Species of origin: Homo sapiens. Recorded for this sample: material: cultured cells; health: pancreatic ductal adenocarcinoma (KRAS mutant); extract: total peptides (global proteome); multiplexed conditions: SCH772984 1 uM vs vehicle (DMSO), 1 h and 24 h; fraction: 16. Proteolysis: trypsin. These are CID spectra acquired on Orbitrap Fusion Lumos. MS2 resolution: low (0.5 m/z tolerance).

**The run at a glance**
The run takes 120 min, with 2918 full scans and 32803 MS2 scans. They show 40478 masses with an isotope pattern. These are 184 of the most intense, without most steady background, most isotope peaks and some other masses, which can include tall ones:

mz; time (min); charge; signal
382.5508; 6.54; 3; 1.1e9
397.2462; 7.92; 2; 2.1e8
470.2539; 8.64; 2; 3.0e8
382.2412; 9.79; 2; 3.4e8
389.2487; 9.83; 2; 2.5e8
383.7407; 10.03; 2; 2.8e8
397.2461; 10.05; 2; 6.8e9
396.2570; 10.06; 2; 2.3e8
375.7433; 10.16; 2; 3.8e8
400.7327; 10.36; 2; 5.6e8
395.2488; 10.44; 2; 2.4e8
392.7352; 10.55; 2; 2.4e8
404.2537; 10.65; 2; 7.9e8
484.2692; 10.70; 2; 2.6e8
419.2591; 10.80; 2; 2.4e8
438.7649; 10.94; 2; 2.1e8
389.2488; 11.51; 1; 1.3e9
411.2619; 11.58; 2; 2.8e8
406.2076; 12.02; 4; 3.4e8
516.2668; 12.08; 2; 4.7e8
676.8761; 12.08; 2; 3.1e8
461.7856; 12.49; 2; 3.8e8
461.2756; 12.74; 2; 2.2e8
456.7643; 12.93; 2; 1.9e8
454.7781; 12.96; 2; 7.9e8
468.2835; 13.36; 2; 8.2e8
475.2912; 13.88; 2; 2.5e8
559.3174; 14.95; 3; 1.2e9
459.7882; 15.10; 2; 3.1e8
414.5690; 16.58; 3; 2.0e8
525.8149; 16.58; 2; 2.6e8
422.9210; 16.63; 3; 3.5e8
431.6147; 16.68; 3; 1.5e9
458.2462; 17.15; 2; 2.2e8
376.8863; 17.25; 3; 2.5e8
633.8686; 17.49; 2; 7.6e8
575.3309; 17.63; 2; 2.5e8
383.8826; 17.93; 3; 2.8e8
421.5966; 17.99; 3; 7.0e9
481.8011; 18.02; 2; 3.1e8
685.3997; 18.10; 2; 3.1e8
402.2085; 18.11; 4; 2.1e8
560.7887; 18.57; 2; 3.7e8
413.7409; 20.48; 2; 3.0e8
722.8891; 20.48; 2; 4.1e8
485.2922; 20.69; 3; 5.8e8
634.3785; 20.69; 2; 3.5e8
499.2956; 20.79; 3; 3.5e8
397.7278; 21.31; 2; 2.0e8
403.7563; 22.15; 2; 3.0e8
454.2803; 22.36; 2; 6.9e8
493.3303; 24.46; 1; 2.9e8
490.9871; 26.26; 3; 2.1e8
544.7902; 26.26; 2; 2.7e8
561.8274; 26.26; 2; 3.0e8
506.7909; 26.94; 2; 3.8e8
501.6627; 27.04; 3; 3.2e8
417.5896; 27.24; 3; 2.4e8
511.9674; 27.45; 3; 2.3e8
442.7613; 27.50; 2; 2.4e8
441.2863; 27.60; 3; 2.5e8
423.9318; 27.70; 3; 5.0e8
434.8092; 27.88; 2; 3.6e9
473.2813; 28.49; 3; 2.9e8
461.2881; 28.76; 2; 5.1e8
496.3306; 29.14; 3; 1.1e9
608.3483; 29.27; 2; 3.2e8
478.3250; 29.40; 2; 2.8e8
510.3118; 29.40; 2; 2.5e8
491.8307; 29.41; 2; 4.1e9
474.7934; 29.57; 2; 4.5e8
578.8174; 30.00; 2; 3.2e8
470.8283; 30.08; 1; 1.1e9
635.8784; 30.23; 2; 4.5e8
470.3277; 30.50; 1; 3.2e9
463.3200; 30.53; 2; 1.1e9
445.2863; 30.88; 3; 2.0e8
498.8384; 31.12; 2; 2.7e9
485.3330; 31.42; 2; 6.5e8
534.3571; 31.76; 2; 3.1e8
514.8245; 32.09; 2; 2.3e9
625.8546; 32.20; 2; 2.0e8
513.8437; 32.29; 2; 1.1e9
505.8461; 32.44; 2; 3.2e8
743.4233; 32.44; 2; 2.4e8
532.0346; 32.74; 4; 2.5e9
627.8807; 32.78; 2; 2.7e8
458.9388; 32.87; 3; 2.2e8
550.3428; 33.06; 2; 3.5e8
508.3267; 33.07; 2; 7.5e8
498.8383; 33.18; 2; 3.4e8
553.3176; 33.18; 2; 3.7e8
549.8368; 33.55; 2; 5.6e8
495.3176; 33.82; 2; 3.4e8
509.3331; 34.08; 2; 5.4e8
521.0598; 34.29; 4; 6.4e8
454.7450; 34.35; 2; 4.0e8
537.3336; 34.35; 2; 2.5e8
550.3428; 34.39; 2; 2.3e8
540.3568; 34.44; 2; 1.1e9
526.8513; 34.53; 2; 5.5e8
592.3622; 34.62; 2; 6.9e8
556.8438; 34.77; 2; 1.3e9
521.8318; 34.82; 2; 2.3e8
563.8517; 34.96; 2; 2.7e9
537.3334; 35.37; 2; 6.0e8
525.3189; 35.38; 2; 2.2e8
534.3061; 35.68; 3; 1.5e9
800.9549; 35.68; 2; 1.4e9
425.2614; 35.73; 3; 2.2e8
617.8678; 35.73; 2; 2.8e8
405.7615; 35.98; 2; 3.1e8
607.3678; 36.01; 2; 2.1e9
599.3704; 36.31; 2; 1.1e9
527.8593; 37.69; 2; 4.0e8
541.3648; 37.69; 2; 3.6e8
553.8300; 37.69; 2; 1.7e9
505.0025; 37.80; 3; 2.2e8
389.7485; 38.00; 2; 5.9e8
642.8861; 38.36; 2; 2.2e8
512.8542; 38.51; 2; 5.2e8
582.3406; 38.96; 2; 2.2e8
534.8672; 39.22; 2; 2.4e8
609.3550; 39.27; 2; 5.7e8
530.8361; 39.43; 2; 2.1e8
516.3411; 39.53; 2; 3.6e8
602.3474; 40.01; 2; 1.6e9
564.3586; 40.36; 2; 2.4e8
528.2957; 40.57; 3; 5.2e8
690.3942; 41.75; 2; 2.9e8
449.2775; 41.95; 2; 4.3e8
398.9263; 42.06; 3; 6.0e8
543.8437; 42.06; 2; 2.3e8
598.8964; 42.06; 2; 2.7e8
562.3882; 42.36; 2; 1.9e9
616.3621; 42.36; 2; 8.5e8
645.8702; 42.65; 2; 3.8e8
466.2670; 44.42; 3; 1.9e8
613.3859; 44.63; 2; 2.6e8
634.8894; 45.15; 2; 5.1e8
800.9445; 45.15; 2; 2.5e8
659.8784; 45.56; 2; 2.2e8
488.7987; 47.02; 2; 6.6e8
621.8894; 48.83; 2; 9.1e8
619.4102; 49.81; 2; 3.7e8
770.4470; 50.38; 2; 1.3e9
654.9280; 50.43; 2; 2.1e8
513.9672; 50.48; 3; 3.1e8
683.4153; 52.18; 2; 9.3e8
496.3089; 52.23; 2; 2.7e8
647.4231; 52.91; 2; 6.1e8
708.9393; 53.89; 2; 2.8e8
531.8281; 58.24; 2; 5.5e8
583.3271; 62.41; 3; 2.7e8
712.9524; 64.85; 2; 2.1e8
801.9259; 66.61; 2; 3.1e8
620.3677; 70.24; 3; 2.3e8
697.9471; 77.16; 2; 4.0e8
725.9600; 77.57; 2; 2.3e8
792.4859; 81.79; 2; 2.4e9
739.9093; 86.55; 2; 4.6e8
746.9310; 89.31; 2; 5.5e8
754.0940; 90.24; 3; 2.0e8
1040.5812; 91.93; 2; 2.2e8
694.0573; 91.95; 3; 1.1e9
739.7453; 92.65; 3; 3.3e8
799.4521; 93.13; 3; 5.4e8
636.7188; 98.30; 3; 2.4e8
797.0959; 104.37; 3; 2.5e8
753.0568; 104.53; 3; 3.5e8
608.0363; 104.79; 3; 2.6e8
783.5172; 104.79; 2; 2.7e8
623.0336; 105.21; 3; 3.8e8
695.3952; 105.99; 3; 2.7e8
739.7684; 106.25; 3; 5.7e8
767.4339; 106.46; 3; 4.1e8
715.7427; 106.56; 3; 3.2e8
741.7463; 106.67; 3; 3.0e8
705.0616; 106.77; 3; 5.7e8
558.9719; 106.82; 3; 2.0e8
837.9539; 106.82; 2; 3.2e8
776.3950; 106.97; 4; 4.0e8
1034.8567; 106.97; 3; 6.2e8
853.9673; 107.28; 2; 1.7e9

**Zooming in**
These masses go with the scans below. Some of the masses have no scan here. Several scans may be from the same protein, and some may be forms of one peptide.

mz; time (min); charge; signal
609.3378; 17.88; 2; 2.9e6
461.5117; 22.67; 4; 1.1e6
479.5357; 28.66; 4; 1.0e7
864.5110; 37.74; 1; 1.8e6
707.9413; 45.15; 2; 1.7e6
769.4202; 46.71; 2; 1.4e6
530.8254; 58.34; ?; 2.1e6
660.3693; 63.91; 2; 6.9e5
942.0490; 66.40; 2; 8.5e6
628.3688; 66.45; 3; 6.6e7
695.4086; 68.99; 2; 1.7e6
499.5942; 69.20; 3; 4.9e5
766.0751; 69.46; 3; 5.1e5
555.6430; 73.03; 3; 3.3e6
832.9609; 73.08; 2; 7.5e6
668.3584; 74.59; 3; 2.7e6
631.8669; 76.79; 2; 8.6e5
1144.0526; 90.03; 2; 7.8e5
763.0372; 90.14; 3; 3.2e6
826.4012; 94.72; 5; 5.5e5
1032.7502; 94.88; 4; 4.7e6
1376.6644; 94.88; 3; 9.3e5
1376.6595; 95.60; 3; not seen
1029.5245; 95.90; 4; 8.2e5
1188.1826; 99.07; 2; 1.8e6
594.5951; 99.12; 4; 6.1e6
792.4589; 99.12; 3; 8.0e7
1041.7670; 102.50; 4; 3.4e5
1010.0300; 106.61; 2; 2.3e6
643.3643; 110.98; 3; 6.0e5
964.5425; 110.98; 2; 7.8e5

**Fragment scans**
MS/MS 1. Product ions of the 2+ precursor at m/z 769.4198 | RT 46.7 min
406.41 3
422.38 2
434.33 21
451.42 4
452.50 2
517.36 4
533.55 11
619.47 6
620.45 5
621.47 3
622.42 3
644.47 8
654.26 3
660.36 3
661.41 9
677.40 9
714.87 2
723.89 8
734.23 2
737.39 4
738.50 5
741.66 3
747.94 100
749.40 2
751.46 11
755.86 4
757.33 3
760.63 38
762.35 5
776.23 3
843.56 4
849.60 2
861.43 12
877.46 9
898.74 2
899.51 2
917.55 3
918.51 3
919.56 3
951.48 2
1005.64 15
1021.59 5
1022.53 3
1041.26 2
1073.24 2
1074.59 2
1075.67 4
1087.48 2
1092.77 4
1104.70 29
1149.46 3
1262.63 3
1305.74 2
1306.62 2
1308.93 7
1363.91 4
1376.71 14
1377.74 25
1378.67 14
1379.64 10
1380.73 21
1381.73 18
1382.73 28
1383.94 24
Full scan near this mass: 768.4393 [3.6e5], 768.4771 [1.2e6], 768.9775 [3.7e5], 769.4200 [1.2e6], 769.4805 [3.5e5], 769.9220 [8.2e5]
Ranking:
#1 (tmtpro)-EVQTVC(cam)AGLTR (confidence 99%)
Protein: Lysine-specific demethylase 9 (RSBN1, Q5VWQ0)
Peak annotations: {"y5+": 517.36, "y6+": 677.40, "y8+": 877.46, "y9+": 1005.64, "y10+": 1104.70, "b1+": 434.33, "b2+": 533.55, "b3+": 661.41, "b4+": 762.35, "b5+": 861.43, "b6+": 1021.59, "b7+": 1092.77, "b8+": 1149.46, "b9+": 1262.63, "b10+": 1363.91, "y6-NH3+": 660.36, "b3-NH3+": 644.47, "b5-H2O+": 843.56, "b7-H2O+": 1074.59, "b7-NH3+": 1075.67, "a1+": 406.41, "precursor-H2O++": 760.63, "b6+ isotope": 1022.53}

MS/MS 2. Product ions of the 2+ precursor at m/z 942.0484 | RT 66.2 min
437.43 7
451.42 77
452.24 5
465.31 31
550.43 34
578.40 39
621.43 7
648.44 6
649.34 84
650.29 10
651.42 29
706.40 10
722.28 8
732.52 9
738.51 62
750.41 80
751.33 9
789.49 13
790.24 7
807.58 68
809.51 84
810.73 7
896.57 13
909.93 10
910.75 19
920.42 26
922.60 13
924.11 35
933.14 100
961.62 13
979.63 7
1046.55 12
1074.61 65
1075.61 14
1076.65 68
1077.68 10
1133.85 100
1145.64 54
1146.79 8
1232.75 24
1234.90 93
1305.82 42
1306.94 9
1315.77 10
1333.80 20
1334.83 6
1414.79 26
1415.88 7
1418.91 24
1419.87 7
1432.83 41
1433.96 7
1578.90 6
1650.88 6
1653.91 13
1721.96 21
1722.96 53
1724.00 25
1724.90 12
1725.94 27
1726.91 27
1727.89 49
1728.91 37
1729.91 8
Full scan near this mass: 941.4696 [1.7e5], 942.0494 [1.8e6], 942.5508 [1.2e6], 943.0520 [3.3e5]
Ranking:
#1 (tmtpro)-C(cam)LATGPGIASTVK(tmtpro) (confidence 99%)
Protein: Filamin-B (FLNB, O75369)
Peak annotations: {"y1+": 451.42, "y2+": 550.43, "y3+": 651.42, "y4+": 738.51, "y5+": 809.51, "y6+": 922.60, "y7+": 979.63, "y8+": 1076.65, "y9+": 1133.85, "y10+": 1234.90, "y11+": 1305.82, "y12+": 1418.91, "b1+": 465.31, "b2+": 578.40, "b3+": 649.34, "b4+": 750.41, "b5+": 807.58, "b8+": 1074.61, "b9+": 1145.64, "b10+": 1232.75, "b11+": 1333.80, "b12+": 1432.83, "b4-H2O+": 732.52, "b5-H2O+": 789.49, "b11-H2O+": 1315.77, "b12-H2O+": 1414.79, "a1+": 437.43, "a3+": 621.43, "b7+ or y7-H2O+": 961.62, "precursor-H2O++": 933.14, "y1+ isotope": 452.24, "b3+ isotope": 650.29, "b4+ isotope": 751.33, "b8+ isotope": 1075.61, "y8+ isotope": 1077.68, "b9+ isotope": 1146.79, "y11+ isotope": 1306.94, "b11+ isotope": 1334.83, "b12-H2O+ isotope": 1415.88, "y12+ isotope": 1419.87, "b12+ isotope": 1433.96}

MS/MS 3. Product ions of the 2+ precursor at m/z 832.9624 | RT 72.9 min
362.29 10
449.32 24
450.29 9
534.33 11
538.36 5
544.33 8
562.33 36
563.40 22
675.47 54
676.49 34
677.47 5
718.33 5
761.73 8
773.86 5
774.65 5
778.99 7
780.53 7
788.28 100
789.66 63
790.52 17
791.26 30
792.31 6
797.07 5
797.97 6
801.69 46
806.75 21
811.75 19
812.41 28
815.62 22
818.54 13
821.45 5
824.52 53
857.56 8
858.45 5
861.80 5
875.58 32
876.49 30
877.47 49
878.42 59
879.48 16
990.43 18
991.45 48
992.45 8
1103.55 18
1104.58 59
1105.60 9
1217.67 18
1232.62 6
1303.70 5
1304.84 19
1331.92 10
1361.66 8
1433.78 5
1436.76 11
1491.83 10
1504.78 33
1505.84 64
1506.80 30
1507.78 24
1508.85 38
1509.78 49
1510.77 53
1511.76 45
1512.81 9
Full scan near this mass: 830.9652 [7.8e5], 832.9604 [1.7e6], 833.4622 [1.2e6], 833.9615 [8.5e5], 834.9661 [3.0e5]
Ranking:
#1 (tmtpro)-GSIIISPC(cam)VVC(cam)R (confidence 99%)
Protein: DnaJ homolog subfamily A member 3, mitochondrial (DNAJA3, Q96EY1)
Peak annotations: {"y7+": 877.47, "y8+": 990.43, "y9+": 1103.55, "y11+": 1303.70, "b1+": 362.29, "b2+": 449.32, "b3+": 562.33, "b4+": 675.47, "b6+": 875.58, "b3-H2O+": 544.33, "b6-H2O+": 857.56, "a3+": 534.33, "b2+ isotope": 450.29, "b6-H2O+ isotope": 858.45}

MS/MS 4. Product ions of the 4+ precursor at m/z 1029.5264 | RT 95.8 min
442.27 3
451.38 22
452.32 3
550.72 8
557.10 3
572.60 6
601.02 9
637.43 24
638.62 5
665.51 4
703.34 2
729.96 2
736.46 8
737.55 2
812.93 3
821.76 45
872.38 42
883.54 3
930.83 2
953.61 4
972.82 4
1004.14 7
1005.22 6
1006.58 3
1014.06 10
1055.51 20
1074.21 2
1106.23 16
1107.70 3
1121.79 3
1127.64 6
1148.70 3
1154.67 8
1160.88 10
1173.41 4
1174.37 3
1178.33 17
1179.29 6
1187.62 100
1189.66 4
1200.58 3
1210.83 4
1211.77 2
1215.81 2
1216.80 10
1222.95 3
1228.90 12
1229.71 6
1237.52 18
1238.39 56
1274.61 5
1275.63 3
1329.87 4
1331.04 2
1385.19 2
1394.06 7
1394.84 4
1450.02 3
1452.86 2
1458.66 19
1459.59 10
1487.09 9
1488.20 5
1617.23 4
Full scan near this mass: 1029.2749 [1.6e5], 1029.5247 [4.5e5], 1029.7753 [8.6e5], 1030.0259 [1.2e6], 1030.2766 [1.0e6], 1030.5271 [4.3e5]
Ranking:
#1 (tmtpro)-GLVEPVNVVDN(deam)GDGTHTVTYTPSQEGPYM(ox)VSVK(tmtpro) (confidence 75%)
#2 another sequence or form (confidence 25%)
Protein: Filamin-B (FLNB, O75369), if the peptide is right
Peak annotations: {"y1+": 451.38, "y2+": 550.72, "y3+": 637.43, "y4+": 736.46, "y5+": 883.54, "y5++": 442.27, "y7++": 572.60, "y8+": 1200.58, "y8++": 601.02, "y9++": 665.51, "y12++": 821.76, "y13++": 872.38, "y14++": 953.61, "y15++": 1004.14, "y24++": 1452.86, "b4+": 703.34, "b18++": 1055.51, "b21++": 1237.52, "b25++": 1458.66, "b26++": 1487.09, "b20-H2O++": 1178.33, "b21-H2O++": 1228.90, "y1+ isotope": 452.32, "y3+ isotope": 638.62, "y4+ isotope": 737.55}

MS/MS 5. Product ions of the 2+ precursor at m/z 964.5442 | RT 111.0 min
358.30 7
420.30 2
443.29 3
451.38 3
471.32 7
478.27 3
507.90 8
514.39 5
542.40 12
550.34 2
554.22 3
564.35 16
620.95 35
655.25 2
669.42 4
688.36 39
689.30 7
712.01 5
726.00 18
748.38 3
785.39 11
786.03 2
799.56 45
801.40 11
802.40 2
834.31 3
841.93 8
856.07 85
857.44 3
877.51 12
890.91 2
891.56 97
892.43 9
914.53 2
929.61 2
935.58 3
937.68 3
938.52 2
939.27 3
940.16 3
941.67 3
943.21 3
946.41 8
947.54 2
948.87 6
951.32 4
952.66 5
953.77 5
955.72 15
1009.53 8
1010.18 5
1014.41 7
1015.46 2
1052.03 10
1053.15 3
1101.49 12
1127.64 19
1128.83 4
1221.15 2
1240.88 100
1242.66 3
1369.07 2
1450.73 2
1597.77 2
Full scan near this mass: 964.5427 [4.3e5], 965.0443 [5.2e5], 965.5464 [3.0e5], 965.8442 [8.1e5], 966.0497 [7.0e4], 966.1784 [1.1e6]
Ranking:
#1 (tmtpro)-DNTIEHLLPLFLAQ (confidence 99%)
Protein: Serine/threonine-protein phosphatase 2A 65 kDa regulatory subunit A alpha isoform (PPP2R1A, P30153)
Peak annotations: {"y4+": 478.27, "y6+": 688.36, "y7+": 801.40, "y8+": 914.53, "b1+": 420.30, "b4+": 748.38, "b5+": 877.51, "b6+": 1014.41, "b7+": 1127.64, "b7++": 564.35, "b8+": 1240.88, "b8++": 620.95, "b10+": 1450.73, "b10++": 726.00, "b11+": 1597.77, "b11++": 799.56, "b12++": 856.07, "b13++": 891.56, "precursor-H2O++": 955.72, "y6+ isotope": 689.30, "y7+ isotope": 802.40, "b6+ isotope": 1015.46, "b7+ isotope": 1128.83}

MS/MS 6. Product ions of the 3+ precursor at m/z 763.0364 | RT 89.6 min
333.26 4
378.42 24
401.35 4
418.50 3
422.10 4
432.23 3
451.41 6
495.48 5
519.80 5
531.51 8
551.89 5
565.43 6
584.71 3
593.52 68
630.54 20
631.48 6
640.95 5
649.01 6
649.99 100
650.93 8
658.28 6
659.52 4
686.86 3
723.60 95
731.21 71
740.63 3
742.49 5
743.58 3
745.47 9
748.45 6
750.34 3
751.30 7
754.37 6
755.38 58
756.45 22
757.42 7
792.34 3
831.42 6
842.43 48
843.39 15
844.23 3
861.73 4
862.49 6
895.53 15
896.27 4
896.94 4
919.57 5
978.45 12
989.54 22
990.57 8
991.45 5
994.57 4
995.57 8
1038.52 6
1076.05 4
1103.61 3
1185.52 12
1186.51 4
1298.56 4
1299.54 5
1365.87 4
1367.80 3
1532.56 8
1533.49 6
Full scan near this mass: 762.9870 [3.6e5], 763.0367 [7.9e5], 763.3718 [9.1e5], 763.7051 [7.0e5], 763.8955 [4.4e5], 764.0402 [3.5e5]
Ranking:
#1 (tmtpro)-NTENC(cam)DFLFSPPEVTGR (confidence 99%)
Protein: Transforming acidic coiled-coil-containing protein 3 (TACC3, Q9Y6A5)
Peak annotations: {"y3+": 333.26, "y4+": 432.23, "y6+": 658.28, "y7+": 755.38, "y7++": 378.42, "y8+": 842.43, "y9+": 989.54, "y9++": 495.48, "y10++": 551.89, "b6+": 1038.52, "b7+": 1185.52, "b7++": 593.52, "b8+": 1298.56, "b8++": 649.99, "b9++": 723.60, "b10+": 1532.56, "b14++": 978.45, "b4-H2O+": 745.47, "y7+ isotope": 756.45, "y8+ isotope": 843.39, "y9+ isotope": 990.57, "b7+ isotope": 1186.51, "b10+ isotope": 1533.49}

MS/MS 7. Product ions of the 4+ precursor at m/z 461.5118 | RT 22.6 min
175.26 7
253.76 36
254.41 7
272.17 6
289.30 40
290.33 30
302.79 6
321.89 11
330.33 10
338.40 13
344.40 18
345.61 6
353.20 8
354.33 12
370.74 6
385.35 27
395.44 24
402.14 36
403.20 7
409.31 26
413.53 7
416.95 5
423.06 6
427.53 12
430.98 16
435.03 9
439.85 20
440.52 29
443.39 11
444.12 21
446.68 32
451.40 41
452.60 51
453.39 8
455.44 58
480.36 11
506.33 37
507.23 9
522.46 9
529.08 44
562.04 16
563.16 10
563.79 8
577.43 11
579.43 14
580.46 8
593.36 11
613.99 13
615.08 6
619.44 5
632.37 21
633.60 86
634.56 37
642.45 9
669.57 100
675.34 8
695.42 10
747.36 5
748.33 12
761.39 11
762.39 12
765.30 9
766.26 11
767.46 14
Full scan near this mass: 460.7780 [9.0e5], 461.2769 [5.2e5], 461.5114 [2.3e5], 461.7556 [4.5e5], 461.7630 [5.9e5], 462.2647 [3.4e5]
Ranking:
#1 (tmtpro)-GRPSQEPPLAPPHR (confidence 99%)
Protein: Lysine-specific demethylase 9 (RSBN1, Q5VWQ0)
Peak annotations: {"y1+": 175.26, "y3+": 409.31, "y4+": 506.33, "y4++": 253.76, "y5++": 289.30, "b6++": 480.36, "b7++": 529.08, "b10++": 669.57, "y5+ or b8++": 577.43}

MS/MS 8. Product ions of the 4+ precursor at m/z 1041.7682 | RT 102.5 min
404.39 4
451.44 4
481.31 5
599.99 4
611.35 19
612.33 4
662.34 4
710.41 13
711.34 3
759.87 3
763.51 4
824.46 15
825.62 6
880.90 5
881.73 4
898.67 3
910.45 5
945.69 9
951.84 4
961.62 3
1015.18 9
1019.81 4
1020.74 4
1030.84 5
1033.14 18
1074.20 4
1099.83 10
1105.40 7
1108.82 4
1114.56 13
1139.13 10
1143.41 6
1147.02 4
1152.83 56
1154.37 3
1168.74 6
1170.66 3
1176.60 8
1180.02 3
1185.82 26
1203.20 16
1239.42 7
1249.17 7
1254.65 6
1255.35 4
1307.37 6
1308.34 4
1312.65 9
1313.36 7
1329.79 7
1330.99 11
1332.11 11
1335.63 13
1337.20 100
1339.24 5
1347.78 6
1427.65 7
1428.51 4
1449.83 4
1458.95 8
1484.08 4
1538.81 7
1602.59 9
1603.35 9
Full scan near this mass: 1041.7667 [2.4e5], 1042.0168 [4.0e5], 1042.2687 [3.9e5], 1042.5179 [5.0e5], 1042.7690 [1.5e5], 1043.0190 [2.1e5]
Ranking:
#1 (tmtpro)-VEETFQC(cam)IC(cam)C(cam)QELVFRPITTVC(cam)QHNVC(cam)K(tmtpro) (confidence 99%)
Protein: E3 ubiquitin-protein ligase UHRF1 (UHRF1, Q96T88)
Peak annotations: {"y1+": 451.44, "y2+": 611.35, "y3+": 710.41, "y4+": 824.46, "y5+": 961.62, "y5++": 481.31, "b1+": 404.39, "b3+": 662.34, "b4+": 763.51, "b5+": 910.45, "b23++": 1602.59, "b24+++": 1114.56, "y2+ isotope": 612.33, "y3+ isotope": 711.34, "y4+ isotope": 825.62}

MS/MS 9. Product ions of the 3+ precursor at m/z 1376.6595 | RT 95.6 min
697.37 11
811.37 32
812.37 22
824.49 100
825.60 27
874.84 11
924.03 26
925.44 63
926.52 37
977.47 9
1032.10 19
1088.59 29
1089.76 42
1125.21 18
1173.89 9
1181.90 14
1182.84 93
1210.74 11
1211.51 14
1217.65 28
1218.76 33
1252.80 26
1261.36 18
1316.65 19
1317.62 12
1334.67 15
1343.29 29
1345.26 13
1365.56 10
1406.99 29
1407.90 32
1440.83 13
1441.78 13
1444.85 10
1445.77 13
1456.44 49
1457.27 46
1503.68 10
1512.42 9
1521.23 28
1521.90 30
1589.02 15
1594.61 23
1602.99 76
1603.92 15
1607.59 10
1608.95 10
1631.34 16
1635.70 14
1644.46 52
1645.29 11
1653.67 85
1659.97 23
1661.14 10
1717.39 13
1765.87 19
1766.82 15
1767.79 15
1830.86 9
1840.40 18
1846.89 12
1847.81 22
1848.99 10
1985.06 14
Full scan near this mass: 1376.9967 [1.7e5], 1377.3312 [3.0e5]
Ranking:
#1 (tmtpro)-AHIANPSGASTEC(cam)FVTDNADGTYQVEYTPFEK(tmtpro) (confidence 99%)
Protein: Filamin-B (FLNB, O75369)
Peak annotations: {"y4+": 824.49, "y5+": 925.44, "y6+": 1088.59, "y7+": 1217.65, "y8+": 1316.65, "y9+": 1444.85, "y12+": 1765.87, "y23++": 1503.68, "b4+": 697.37, "b5+": 811.37, "b12+": 1440.83, "b15+": 1846.89, "b15++": 924.03, "b17++": 1032.10, "b22++": 1261.36, "b24++": 1406.99, "b25++": 1456.44, "b7-H2O+": 977.47, "b21++ or b10+": 1210.74, "b5+ isotope": 812.37, "y4+ isotope": 825.60, "y5+ isotope": 926.52, "y8+ isotope": 1317.62, "b12+ isotope": 1441.78, "y12+ isotope": 1766.82}

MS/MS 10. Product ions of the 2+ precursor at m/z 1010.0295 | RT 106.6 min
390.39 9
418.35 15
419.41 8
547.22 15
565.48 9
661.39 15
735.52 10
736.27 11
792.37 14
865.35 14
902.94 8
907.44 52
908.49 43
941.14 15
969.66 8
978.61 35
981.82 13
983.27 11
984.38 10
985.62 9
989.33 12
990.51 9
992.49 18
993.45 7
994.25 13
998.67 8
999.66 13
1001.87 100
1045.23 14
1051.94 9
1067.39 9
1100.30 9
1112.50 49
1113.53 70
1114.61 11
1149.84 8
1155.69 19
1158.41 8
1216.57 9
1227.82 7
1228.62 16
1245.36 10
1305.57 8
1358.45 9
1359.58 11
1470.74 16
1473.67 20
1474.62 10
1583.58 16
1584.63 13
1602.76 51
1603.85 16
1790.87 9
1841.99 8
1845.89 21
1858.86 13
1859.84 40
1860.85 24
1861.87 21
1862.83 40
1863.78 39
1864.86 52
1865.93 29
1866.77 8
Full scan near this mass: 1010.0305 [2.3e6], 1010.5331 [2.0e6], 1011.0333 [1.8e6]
Ranking:
#1 (tmtpro)-IENMDTFSNLLYVR (confidence 90%)
Protein: Cell division cycle protein 23 homolog (CDC23, Q9UJX2)
Peak annotations: {"y9+": 1112.50, "y10+": 1227.82, "b1+": 418.35, "b2+": 547.22, "b3+": 661.39, "b4+": 792.37, "b5+": 907.44, "b7+": 1155.69, "a1+": 390.39, "precursor-NH3++": 1001.87}

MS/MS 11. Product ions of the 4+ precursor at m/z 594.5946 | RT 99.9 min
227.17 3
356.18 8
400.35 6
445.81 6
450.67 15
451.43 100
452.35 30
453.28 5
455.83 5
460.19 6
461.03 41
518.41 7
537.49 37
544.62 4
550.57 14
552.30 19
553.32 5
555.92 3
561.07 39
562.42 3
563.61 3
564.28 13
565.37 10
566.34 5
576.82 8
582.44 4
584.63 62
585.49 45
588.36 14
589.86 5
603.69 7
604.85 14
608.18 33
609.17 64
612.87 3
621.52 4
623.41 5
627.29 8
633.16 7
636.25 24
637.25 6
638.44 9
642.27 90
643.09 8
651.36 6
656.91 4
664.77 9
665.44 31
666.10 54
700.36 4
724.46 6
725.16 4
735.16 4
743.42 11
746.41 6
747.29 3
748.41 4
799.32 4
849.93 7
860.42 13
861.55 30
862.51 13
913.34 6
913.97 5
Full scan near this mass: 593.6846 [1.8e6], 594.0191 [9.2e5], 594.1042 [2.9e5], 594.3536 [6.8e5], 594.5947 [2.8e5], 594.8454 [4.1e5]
Ranking:
#1 (tmtpro)-APLNVQFNSPLPGDAVK(tmtpro) (confidence 99%)
Protein: Filamin-B (FLNB, O75369)
Peak annotations: {"y1+": 451.43, "y2+": 550.57, "y3+": 621.52, "y10++": 651.36, "b4+": 700.36, "b9++": 638.44, "b11++": 743.42, "y1+ isotope": 452.35}

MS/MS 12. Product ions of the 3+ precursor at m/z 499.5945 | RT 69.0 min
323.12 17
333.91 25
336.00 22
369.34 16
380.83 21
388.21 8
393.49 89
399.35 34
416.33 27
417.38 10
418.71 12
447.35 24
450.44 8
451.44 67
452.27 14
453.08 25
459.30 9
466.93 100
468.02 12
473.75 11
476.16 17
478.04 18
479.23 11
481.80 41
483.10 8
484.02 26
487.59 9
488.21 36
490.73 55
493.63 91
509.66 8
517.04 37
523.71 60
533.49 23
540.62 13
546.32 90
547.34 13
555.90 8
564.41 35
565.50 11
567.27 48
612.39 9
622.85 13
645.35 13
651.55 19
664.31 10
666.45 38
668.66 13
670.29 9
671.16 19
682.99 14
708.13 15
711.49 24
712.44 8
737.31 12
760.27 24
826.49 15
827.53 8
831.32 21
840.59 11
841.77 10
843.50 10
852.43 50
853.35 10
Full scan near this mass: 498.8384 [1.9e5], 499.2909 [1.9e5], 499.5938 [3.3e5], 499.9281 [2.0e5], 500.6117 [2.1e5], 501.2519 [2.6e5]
Ranking:
#1 (tmtpro)-MMVADVFSHR (confidence 99%)
Protein: Ubiquitin carboxyl-terminal hydrolase 11 (USP11, P51784)
Peak annotations: {"y3+": 399.35, "y4+": 546.32, "y5+": 645.35, "y5++": 323.12, "y6+": 760.27, "y6++": 380.83, "y7+": 831.32, "y7++": 416.33, "b2+": 567.27, "b3+": 666.45, "b4+": 737.31, "b5+": 852.43, "precursor-H2O+++": 493.63, "y4+ isotope": 547.34, "b5+ isotope": 853.35}

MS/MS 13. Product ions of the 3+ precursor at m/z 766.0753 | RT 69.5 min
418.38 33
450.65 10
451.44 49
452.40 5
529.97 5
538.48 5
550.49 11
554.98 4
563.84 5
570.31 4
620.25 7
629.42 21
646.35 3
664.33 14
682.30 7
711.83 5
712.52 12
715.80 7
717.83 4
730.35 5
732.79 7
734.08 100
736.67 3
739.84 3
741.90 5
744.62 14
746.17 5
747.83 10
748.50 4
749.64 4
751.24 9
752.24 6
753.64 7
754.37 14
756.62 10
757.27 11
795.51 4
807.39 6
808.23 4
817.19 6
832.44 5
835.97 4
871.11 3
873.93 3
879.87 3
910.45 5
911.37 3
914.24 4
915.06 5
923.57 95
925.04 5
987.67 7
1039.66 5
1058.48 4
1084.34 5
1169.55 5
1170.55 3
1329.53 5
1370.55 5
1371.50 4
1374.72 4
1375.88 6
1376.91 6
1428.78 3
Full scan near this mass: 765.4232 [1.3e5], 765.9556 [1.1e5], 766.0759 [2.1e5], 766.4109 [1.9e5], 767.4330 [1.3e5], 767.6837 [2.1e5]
Ranking:
#1 (tmtpro)-IPGTDAQAQAEDMNVK(tmtpro) (confidence 99%)
Protein: Mitotic deacetylase-associated SANT domain protein (MIDEAS, Q6PJG2)
Peak annotations: {"y1+": 451.44, "y2+": 550.49, "y3+": 664.33, "y4+": 795.51, "y6+": 1039.66, "b1+": 418.38, "b7+": 987.67, "b8++": 529.97, "b10++": 629.42, "b12++": 751.24, "b15++": 923.57, "y1+ isotope": 452.40}

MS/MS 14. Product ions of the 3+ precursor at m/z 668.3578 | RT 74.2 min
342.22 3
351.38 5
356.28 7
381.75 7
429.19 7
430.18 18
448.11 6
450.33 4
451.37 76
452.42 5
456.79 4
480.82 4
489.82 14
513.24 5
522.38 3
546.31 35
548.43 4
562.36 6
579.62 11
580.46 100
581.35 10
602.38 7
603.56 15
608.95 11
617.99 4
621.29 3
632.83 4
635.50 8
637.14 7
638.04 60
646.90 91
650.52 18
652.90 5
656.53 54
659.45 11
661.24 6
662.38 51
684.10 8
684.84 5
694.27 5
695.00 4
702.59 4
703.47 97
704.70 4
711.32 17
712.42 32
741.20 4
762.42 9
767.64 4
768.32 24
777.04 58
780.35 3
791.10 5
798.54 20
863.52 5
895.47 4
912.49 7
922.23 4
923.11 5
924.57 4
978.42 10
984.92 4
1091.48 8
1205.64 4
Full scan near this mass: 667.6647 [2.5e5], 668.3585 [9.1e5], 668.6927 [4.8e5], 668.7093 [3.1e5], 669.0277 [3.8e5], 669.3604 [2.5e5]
Ranking:
#1 (tmtpro)-DQLTTDLNSMEK(tmtpro) (confidence 99%)
Protein: Transforming acidic coiled-coil-containing protein 3 (TACC3, Q9Y6A5)
Peak annotations: {"y1+": 451.37, "y2+": 580.46, "y3+": 711.32, "y4+": 798.54, "y5+": 912.49, "y6++": 513.24, "y8++": 621.29, "b2+": 548.43, "b3+": 661.24, "b4+": 762.42, "b5+": 863.52, "b6+": 978.42, "b6++": 489.82, "b7+": 1091.48, "b7++": 546.31, "b8+": 1205.64, "b8++": 603.56, "b9++": 646.90, "b10++": 712.42, "b11++": 777.04, "y4-H2O+": 780.35, "y5-NH3+": 895.47, "b9-H2O++": 638.04, "b10-H2O++": 703.47, "b11-H2O++ or b11-NH3++": 768.32, "precursor-H2O+++": 662.38, "y1+ isotope": 452.42, "y2+ isotope": 581.35}

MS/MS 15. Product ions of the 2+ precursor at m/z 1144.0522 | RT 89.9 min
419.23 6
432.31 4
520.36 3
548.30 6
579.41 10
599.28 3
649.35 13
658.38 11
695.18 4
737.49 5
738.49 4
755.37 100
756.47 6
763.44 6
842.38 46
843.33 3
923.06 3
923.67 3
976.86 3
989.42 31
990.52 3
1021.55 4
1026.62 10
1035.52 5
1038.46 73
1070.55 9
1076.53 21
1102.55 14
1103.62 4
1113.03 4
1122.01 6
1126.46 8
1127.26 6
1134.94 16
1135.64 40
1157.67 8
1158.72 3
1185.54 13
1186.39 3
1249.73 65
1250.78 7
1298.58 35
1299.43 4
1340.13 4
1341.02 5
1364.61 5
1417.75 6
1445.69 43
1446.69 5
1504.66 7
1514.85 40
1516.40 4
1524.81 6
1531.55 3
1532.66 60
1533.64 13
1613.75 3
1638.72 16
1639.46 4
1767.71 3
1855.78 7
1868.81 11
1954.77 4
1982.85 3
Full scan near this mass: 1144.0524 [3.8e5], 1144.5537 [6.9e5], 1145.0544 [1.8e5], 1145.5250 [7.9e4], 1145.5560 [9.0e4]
Same neutral mass as scan 6, in a different charge state and at about the same time. Recurring here: scan 6's b7+, b8+, b10+, y4+, y6+, y7+, y8+ and y9+.
Ranking:
#1 (tmtpro)-NTENC(cam)DFLFSPPEVTGR (confidence 99%)
Protein: Transforming acidic coiled-coil-containing protein 3 (TACC3, Q9Y6A5)
Peak annotations: {"y4+": 432.31, "y6+": 658.38, "y7+": 755.37, "y8+": 842.38, "y9+": 989.42, "y10+": 1102.55, "y11+": 1249.73, "y12+": 1364.61, "y13+": 1524.81, "y14+": 1638.72, "y15+": 1767.71, "y16+": 1868.81, "b1+": 419.23, "b2+": 520.36, "b3+": 649.35, "b4+": 763.44, "b6+": 1038.46, "b7+": 1185.54, "b8+": 1298.58, "b9+": 1445.69, "b10+": 1532.66, "b13+": 1855.78, "b14+": 1954.77, "y7-H2O+": 737.49, "a10+": 1504.66, "precursor-H2O++": 1134.94, "y7+ isotope": 756.47, "y8+ isotope": 843.33, "y9+ isotope": 990.52, "y10+ isotope": 1103.62, "b7+ isotope": 1186.39, "y11+ isotope": 1250.78, "b8+ isotope": 1299.43, "b9+ isotope": 1446.69, "b10+ isotope": 1533.64}

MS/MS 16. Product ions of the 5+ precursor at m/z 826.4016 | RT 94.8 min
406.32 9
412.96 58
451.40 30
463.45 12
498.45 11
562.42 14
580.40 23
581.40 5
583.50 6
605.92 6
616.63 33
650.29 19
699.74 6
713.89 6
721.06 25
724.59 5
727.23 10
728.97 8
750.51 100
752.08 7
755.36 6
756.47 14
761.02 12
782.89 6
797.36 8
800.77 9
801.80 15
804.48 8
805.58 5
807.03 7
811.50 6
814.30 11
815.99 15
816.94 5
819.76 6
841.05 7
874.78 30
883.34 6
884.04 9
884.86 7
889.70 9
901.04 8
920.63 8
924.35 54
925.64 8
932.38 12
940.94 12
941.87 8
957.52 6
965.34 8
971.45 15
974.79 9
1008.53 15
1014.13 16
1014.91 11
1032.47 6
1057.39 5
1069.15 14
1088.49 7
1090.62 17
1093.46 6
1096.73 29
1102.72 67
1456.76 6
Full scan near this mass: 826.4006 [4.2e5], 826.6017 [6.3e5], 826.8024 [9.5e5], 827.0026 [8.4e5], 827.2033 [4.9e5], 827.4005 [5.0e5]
The same neutral mass as scan 9, at another charge. Recurring here: scan 9's b5+, b15++, y5+ and y6+.
Ranking:
#1 (tmtpro)-AHIANPSGASTEC(cam)FVTDNADGTYQVEYTPFEK(tmtpro) (confidence 99%)
Protein: Filamin-B (FLNB, O75369)
Peak annotations: {"y1+": 451.40, "y2+": 580.40, "y3+": 727.23, "y4++": 412.96, "y5+": 925.64, "y5++": 463.45, "y6+": 1088.49, "y10++": 804.48, "y13++": 940.94, "b5+": 811.50, "b5++": 406.32, "b7++": 498.45, "b10++": 605.92, "b12++": 721.06, "b13++": 800.77, "b15++": 924.35, "b16++": 974.79, "b9++ or y2-H2O+": 562.42, "y2+ isotope": 581.40}

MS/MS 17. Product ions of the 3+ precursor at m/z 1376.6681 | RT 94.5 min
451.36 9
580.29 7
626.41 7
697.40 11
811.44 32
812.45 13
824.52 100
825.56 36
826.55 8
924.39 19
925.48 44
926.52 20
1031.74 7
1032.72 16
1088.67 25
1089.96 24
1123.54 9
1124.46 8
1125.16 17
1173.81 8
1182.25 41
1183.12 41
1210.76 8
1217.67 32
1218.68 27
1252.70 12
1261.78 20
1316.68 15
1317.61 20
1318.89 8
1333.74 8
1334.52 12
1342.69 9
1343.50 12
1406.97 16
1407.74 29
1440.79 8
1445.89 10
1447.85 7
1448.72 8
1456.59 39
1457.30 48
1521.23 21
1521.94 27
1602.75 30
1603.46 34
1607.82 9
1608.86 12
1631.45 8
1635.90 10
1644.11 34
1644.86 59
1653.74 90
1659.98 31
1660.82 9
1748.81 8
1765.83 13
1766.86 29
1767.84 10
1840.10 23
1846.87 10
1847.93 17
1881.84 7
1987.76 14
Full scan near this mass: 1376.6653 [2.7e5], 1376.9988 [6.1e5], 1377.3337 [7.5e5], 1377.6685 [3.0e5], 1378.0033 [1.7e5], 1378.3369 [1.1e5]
The same neutral mass as scan 16, at another charge and at about the same time. The peaks in common include that scan's b5+, b15++, y1+, y2+, y5+ and y6+.
Ranking:
#1 (tmtpro)-AHIANPSGASTEC(cam)FVTDNADGTYQVEYTPFEK(tmtpro) (confidence 99%)
Protein: Filamin-B (FLNB, O75369)
Peak annotations: {"y1+": 451.36, "y2+": 580.29, "y4+": 824.52, "y5+": 925.48, "y6+": 1088.67, "y7+": 1217.67, "y8+": 1316.68, "y10+": 1607.82, "y12+": 1765.83, "b3+": 626.41, "b4+": 697.40, "b5+": 811.44, "b9+": 1123.54, "b12+": 1440.79, "b15+": 1846.87, "b15++": 924.39, "b20++": 1182.25, "b23++": 1342.69, "b24++": 1406.97, "b25++": 1456.59, "y12-NH3+": 1748.81, "b23-H2O++": 1333.74, "b5+ isotope": 812.45, "y4+ isotope": 825.56, "y5+ isotope": 926.52, "b9+ isotope": 1124.46, "y7+ isotope": 1218.68}

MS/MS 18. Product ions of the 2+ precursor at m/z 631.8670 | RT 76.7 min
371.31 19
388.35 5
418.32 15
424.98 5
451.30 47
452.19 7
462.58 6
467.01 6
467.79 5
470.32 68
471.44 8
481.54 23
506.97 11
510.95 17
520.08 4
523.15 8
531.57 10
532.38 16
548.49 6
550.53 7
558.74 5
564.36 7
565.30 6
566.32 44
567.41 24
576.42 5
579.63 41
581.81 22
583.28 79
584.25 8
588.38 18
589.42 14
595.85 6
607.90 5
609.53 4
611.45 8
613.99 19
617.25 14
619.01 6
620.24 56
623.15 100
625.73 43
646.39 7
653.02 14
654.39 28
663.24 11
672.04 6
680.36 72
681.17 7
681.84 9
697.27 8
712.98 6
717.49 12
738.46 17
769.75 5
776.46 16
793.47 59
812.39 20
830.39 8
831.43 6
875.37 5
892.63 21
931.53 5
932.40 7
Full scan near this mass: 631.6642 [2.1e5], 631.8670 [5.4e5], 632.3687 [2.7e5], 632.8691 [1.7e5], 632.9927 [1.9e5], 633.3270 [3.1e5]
Ranking:
#1 (ac)-SLQVLNDK(tmtpro) (confidence 99%)
Protein: Transforming acidic coiled-coil-containing protein 3 (TACC3, Q9Y6A5)
Peak annotations: {"y1+": 451.30, "y2+": 566.32, "y3+": 680.36, "y4+": 793.47, "y5+": 892.63, "y6++": 510.95, "b3+": 371.31, "b4+": 470.32, "b5+": 583.28, "b6+": 697.27, "b7+": 812.39, "y4-NH3+": 776.46, "precursor-H2O++": 623.15, "b4+ isotope": 471.44, "b5+ isotope": 584.25, "y3+ isotope": 681.17}

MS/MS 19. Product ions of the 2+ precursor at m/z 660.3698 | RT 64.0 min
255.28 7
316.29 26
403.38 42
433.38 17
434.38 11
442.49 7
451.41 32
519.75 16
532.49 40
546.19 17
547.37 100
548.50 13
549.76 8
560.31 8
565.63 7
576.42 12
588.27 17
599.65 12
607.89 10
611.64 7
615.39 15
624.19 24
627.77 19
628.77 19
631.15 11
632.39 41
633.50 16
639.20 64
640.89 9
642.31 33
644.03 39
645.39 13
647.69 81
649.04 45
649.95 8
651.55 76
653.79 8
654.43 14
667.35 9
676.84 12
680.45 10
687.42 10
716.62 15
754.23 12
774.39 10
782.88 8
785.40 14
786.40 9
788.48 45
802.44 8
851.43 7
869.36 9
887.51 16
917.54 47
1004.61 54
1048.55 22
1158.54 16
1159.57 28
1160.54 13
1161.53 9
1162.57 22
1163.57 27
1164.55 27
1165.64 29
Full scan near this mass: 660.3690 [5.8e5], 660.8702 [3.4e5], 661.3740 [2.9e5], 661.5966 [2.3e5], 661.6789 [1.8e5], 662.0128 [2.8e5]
Ranking:
#1 (tmtpro)-QLLEEMPR (confidence 95%)
Protein: Bridging integrator 3 (BIN3, Q9NQY0)
Peak annotations: {"y3+": 403.38, "y6+": 774.39, "y7+": 887.51, "b1+": 433.38, "b4+": 788.48, "b5+": 917.54, "b6+": 1048.55, "y2-NH3+": 255.28, "precursor-H2O++": 651.55}

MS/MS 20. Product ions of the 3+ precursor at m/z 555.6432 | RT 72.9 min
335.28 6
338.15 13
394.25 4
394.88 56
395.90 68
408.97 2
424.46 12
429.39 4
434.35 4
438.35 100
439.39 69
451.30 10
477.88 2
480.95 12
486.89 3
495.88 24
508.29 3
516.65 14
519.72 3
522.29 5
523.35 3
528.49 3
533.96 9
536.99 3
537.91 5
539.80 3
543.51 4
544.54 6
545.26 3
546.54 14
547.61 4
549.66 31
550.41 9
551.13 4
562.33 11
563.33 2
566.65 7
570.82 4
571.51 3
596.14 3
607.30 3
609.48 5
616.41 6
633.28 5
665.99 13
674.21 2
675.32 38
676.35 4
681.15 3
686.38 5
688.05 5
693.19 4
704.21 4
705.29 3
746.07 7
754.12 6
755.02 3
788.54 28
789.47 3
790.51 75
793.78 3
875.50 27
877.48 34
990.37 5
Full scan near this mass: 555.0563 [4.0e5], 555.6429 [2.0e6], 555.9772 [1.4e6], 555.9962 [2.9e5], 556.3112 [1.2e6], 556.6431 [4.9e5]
The same neutral mass as scan 3, at another charge and at about the same time. Shared peaks include that scan's b3+, b6+, y7+ and y8+.
Ranking:
#1 (tmtpro)-GSIIISPC(cam)VVC(cam)R (confidence 99%)
Protein: DnaJ homolog subfamily A member 3, mitochondrial (DNAJA3, Q96EY1)
Peak annotations: {"y2+": 335.28, "y3+": 434.35, "y5+": 693.19, "y6+": 790.51, "y6++": 395.90, "y7+": 877.48, "y8+": 990.37, "y8++": 495.88, "b3+": 562.33, "b5+": 788.54, "b5++": 394.88, "b6+": 875.50, "b6++": 438.35, "b10++": 665.99, "b4+ or y5-H2O+": 675.32, "precursor-H2O+++": 549.66, "b3+ isotope": 563.33, "b5+ isotope": 789.47}

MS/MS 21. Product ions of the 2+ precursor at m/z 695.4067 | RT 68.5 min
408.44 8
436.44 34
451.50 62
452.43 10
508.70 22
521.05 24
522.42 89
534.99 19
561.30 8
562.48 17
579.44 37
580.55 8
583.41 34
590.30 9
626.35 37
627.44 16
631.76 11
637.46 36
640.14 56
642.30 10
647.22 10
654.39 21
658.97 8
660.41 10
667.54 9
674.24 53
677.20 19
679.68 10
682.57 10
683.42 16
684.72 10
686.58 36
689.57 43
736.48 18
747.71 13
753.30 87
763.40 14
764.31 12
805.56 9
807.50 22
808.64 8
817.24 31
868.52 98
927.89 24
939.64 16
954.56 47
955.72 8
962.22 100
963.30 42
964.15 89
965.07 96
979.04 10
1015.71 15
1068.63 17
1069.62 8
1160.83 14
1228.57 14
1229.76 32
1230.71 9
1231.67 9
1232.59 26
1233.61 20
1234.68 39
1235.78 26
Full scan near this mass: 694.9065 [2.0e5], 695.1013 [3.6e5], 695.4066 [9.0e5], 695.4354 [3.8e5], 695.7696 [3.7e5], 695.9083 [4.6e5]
Ranking:
#1 (tmtpro)-MFAVDAK(tmtpro) (confidence 99%)
Protein: Elongation factor-like GTPase 1 (EFL1, Q7Z2Z2)
Peak annotations: {"y1+": 451.50, "y2+": 522.42, "y3+": 637.46, "y4+": 736.48, "y5+": 807.50, "y6+": 954.56, "b1+": 436.44, "b2+": 583.41, "b3+": 654.39, "b5+": 868.52, "b6+": 939.64, "a1+": 408.44, "a3+": 626.35, "precursor-H2O++": 686.58, "y1+ isotope": 452.43, "y5+ isotope": 808.64, "y6+ isotope": 955.72}

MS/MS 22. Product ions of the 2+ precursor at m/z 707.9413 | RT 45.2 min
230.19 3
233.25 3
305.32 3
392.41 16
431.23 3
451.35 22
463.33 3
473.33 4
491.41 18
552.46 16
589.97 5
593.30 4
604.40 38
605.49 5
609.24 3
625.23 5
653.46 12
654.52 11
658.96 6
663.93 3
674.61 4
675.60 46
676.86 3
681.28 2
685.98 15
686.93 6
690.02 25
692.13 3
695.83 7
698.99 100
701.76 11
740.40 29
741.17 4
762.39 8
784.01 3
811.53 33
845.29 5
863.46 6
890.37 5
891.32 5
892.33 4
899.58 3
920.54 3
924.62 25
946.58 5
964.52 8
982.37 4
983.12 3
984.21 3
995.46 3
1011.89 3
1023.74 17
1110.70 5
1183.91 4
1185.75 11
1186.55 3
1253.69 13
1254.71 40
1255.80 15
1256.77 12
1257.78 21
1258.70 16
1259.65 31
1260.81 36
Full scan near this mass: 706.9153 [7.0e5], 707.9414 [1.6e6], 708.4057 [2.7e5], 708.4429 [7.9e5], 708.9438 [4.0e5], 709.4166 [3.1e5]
Ranking:
#1 (tmtpro)-SVLASTTK(tmtpro) (confidence 99%)
Protein: Mitotic deacetylase-associated SANT domain protein (MIDEAS, Q6PJG2)
Peak annotations: {"y1+": 451.35, "y2+": 552.46, "y3+": 653.46, "y4+": 740.40, "y5+": 811.53, "y6+": 924.62, "y7+": 1023.74, "b1+": 392.41, "b2+": 491.41, "b3+": 604.40, "b4+": 675.60, "b5+": 762.39, "b6+": 863.46, "b7+": 964.52, "b2-H2O+": 473.33, "b7-H2O+": 946.58, "a2+": 463.33, "precursor-H2O++": 698.99, "b3+ isotope": 605.49}

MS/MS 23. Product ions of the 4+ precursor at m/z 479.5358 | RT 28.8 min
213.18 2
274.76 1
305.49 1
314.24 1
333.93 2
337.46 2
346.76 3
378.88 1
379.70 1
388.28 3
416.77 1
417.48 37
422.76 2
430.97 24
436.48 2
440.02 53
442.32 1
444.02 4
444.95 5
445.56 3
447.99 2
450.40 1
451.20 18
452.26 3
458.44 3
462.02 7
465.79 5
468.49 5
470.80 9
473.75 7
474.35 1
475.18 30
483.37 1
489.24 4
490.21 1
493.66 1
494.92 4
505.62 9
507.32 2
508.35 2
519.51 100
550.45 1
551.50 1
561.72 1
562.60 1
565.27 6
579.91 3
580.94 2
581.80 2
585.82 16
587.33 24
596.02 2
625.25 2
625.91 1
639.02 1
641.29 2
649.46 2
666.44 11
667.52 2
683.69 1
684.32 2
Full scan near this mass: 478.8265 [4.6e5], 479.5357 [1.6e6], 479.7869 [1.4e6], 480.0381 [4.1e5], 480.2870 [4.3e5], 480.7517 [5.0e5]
Ranking:
#1 (tmtpro)-K(tmtpro)YHPDTNK(tmtpro) (confidence 95%)
Protein: DnaJ homolog subfamily A member 3, mitochondrial (DNAJA3, Q96EY1)
Peak annotations: {"y1+": 451.20, "y2+": 565.27, "y3+": 666.44, "y5++": 440.02, "b3++": 519.51, "b5++": 625.25, "b5+++": 417.48, "precursor-H2O++++": 475.18, "y1+ isotope": 452.26, "y3+ isotope": 667.52}

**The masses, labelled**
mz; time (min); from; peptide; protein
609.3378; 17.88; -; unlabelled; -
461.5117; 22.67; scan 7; (tmtpro)-GRPSQEPPLAPPHR; RSBN1
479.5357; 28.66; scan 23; (tmtpro)-K(tmtpro)YHPDTNK(tmtpro); DNAJA3
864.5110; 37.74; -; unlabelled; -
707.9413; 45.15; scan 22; (tmtpro)-SVLASTTK(tmtpro); MIDEAS
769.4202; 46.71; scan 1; (tmtpro)-EVQTVC(cam)AGLTR; RSBN1
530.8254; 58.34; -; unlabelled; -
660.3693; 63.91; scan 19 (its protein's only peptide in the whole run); (tmtpro)-QLLEEMPR; BIN3 (rests on one peptide)
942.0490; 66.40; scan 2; (tmtpro)-C(cam)LATGPGIASTVK(tmtpro); FLNB
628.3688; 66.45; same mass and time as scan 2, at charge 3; (tmtpro)-C(cam)LATGPGIASTVK(tmtpro); FLNB
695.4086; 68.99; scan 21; (tmtpro)-MFAVDAK(tmtpro); EFL1
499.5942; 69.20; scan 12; (tmtpro)-MMVADVFSHR; USP11
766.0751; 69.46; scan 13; (tmtpro)-IPGTDAQAQAEDMNVK(tmtpro); MIDEAS
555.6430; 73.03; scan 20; (tmtpro)-GSIIISPC(cam)VVC(cam)R; DNAJA3
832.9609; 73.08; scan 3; (tmtpro)-GSIIISPC(cam)VVC(cam)R; DNAJA3
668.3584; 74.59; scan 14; (tmtpro)-DQLTTDLNSMEK(tmtpro); TACC3
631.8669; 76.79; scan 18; (ac)-SLQVLNDK(tmtpro); TACC3
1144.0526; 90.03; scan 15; (tmtpro)-NTENC(cam)DFLFSPPEVTGR; TACC3
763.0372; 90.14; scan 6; (tmtpro)-NTENC(cam)DFLFSPPEVTGR; TACC3
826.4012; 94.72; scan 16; (tmtpro)-AHIANPSGASTEC(cam)FVTDNADGTYQVEYTPFEK(tmtpro); FLNB
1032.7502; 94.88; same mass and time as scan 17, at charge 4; (tmtpro)-AHIANPSGASTEC(cam)FVTDNADGTYQVEYTPFEK(tmtpro); FLNB
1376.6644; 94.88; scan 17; (tmtpro)-AHIANPSGASTEC(cam)FVTDNADGTYQVEYTPFEK(tmtpro); FLNB
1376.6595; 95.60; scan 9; (tmtpro)-AHIANPSGASTEC(cam)FVTDNADGTYQVEYTPFEK(tmtpro); FLNB
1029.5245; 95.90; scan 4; (tmtpro)-GLVEPVNVVDN(deam)GDGTHTVTYTPSQEGPYM(ox)VSVK(tmtpro) (uncertain); FLNB, if the peptide is right
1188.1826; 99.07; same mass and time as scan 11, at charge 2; (tmtpro)-APLNVQFNSPLPGDAVK(tmtpro); FLNB
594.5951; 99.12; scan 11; (tmtpro)-APLNVQFNSPLPGDAVK(tmtpro); FLNB
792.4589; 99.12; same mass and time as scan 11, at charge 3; (tmtpro)-APLNVQFNSPLPGDAVK(tmtpro); FLNB
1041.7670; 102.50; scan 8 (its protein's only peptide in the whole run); (tmtpro)-VEETFQC(cam)IC(cam)C(cam)QELVFRPITTVC(cam)QHNVC(cam)K(tmtpro); UHRF1 (rests on one peptide)
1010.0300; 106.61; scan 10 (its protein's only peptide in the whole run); (tmtpro)-IENMDTFSNLLYVR; CDC23 (rests on one peptide)
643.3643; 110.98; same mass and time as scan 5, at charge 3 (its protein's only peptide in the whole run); (tmtpro)-DNTIEHLLPLFLAQ; PPP2R1A (rests on one peptide)
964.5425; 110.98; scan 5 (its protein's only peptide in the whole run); (tmtpro)-DNTIEHLLPLFLAQ; PPP2R1A (rests on one peptide)

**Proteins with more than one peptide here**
- Scans 1 and 7: 2 peptides of Lysine-specific demethylase 9 (RSBN1, Q5VWQ0). These scans cover residues 101-114 and 277-287 of its 802 residues.
- Scans 2, 9, 11, 16 and 17: 3 peptides of Filamin-B (FLNB, O75369). These scans cover residues 878-894, 1268-1299 and 1617-1629 of its 2602 residues. Scan 4 may belong here too.
- Scans 3, 20 and 23: 2 peptides of DnaJ homolog subfamily A member 3, mitochondrial (DNAJA3, Q96EY1). These scans cover residues 119-126 and 282-293 of its 480 residues.
- Scans 6, 14, 15 and 18: 3 peptides of Transforming acidic coiled-coil-containing protein 3 (TACC3, Q9Y6A5). These scans cover residues 2-9, 16-32 and 709-720 of its 838 residues.
- Scans 13 and 22: 2 peptides of Mitotic deacetylase-associated SANT domain protein (MIDEAS, Q6PJG2). These scans cover residues 494-501 and 575-590 of its 1045 residues.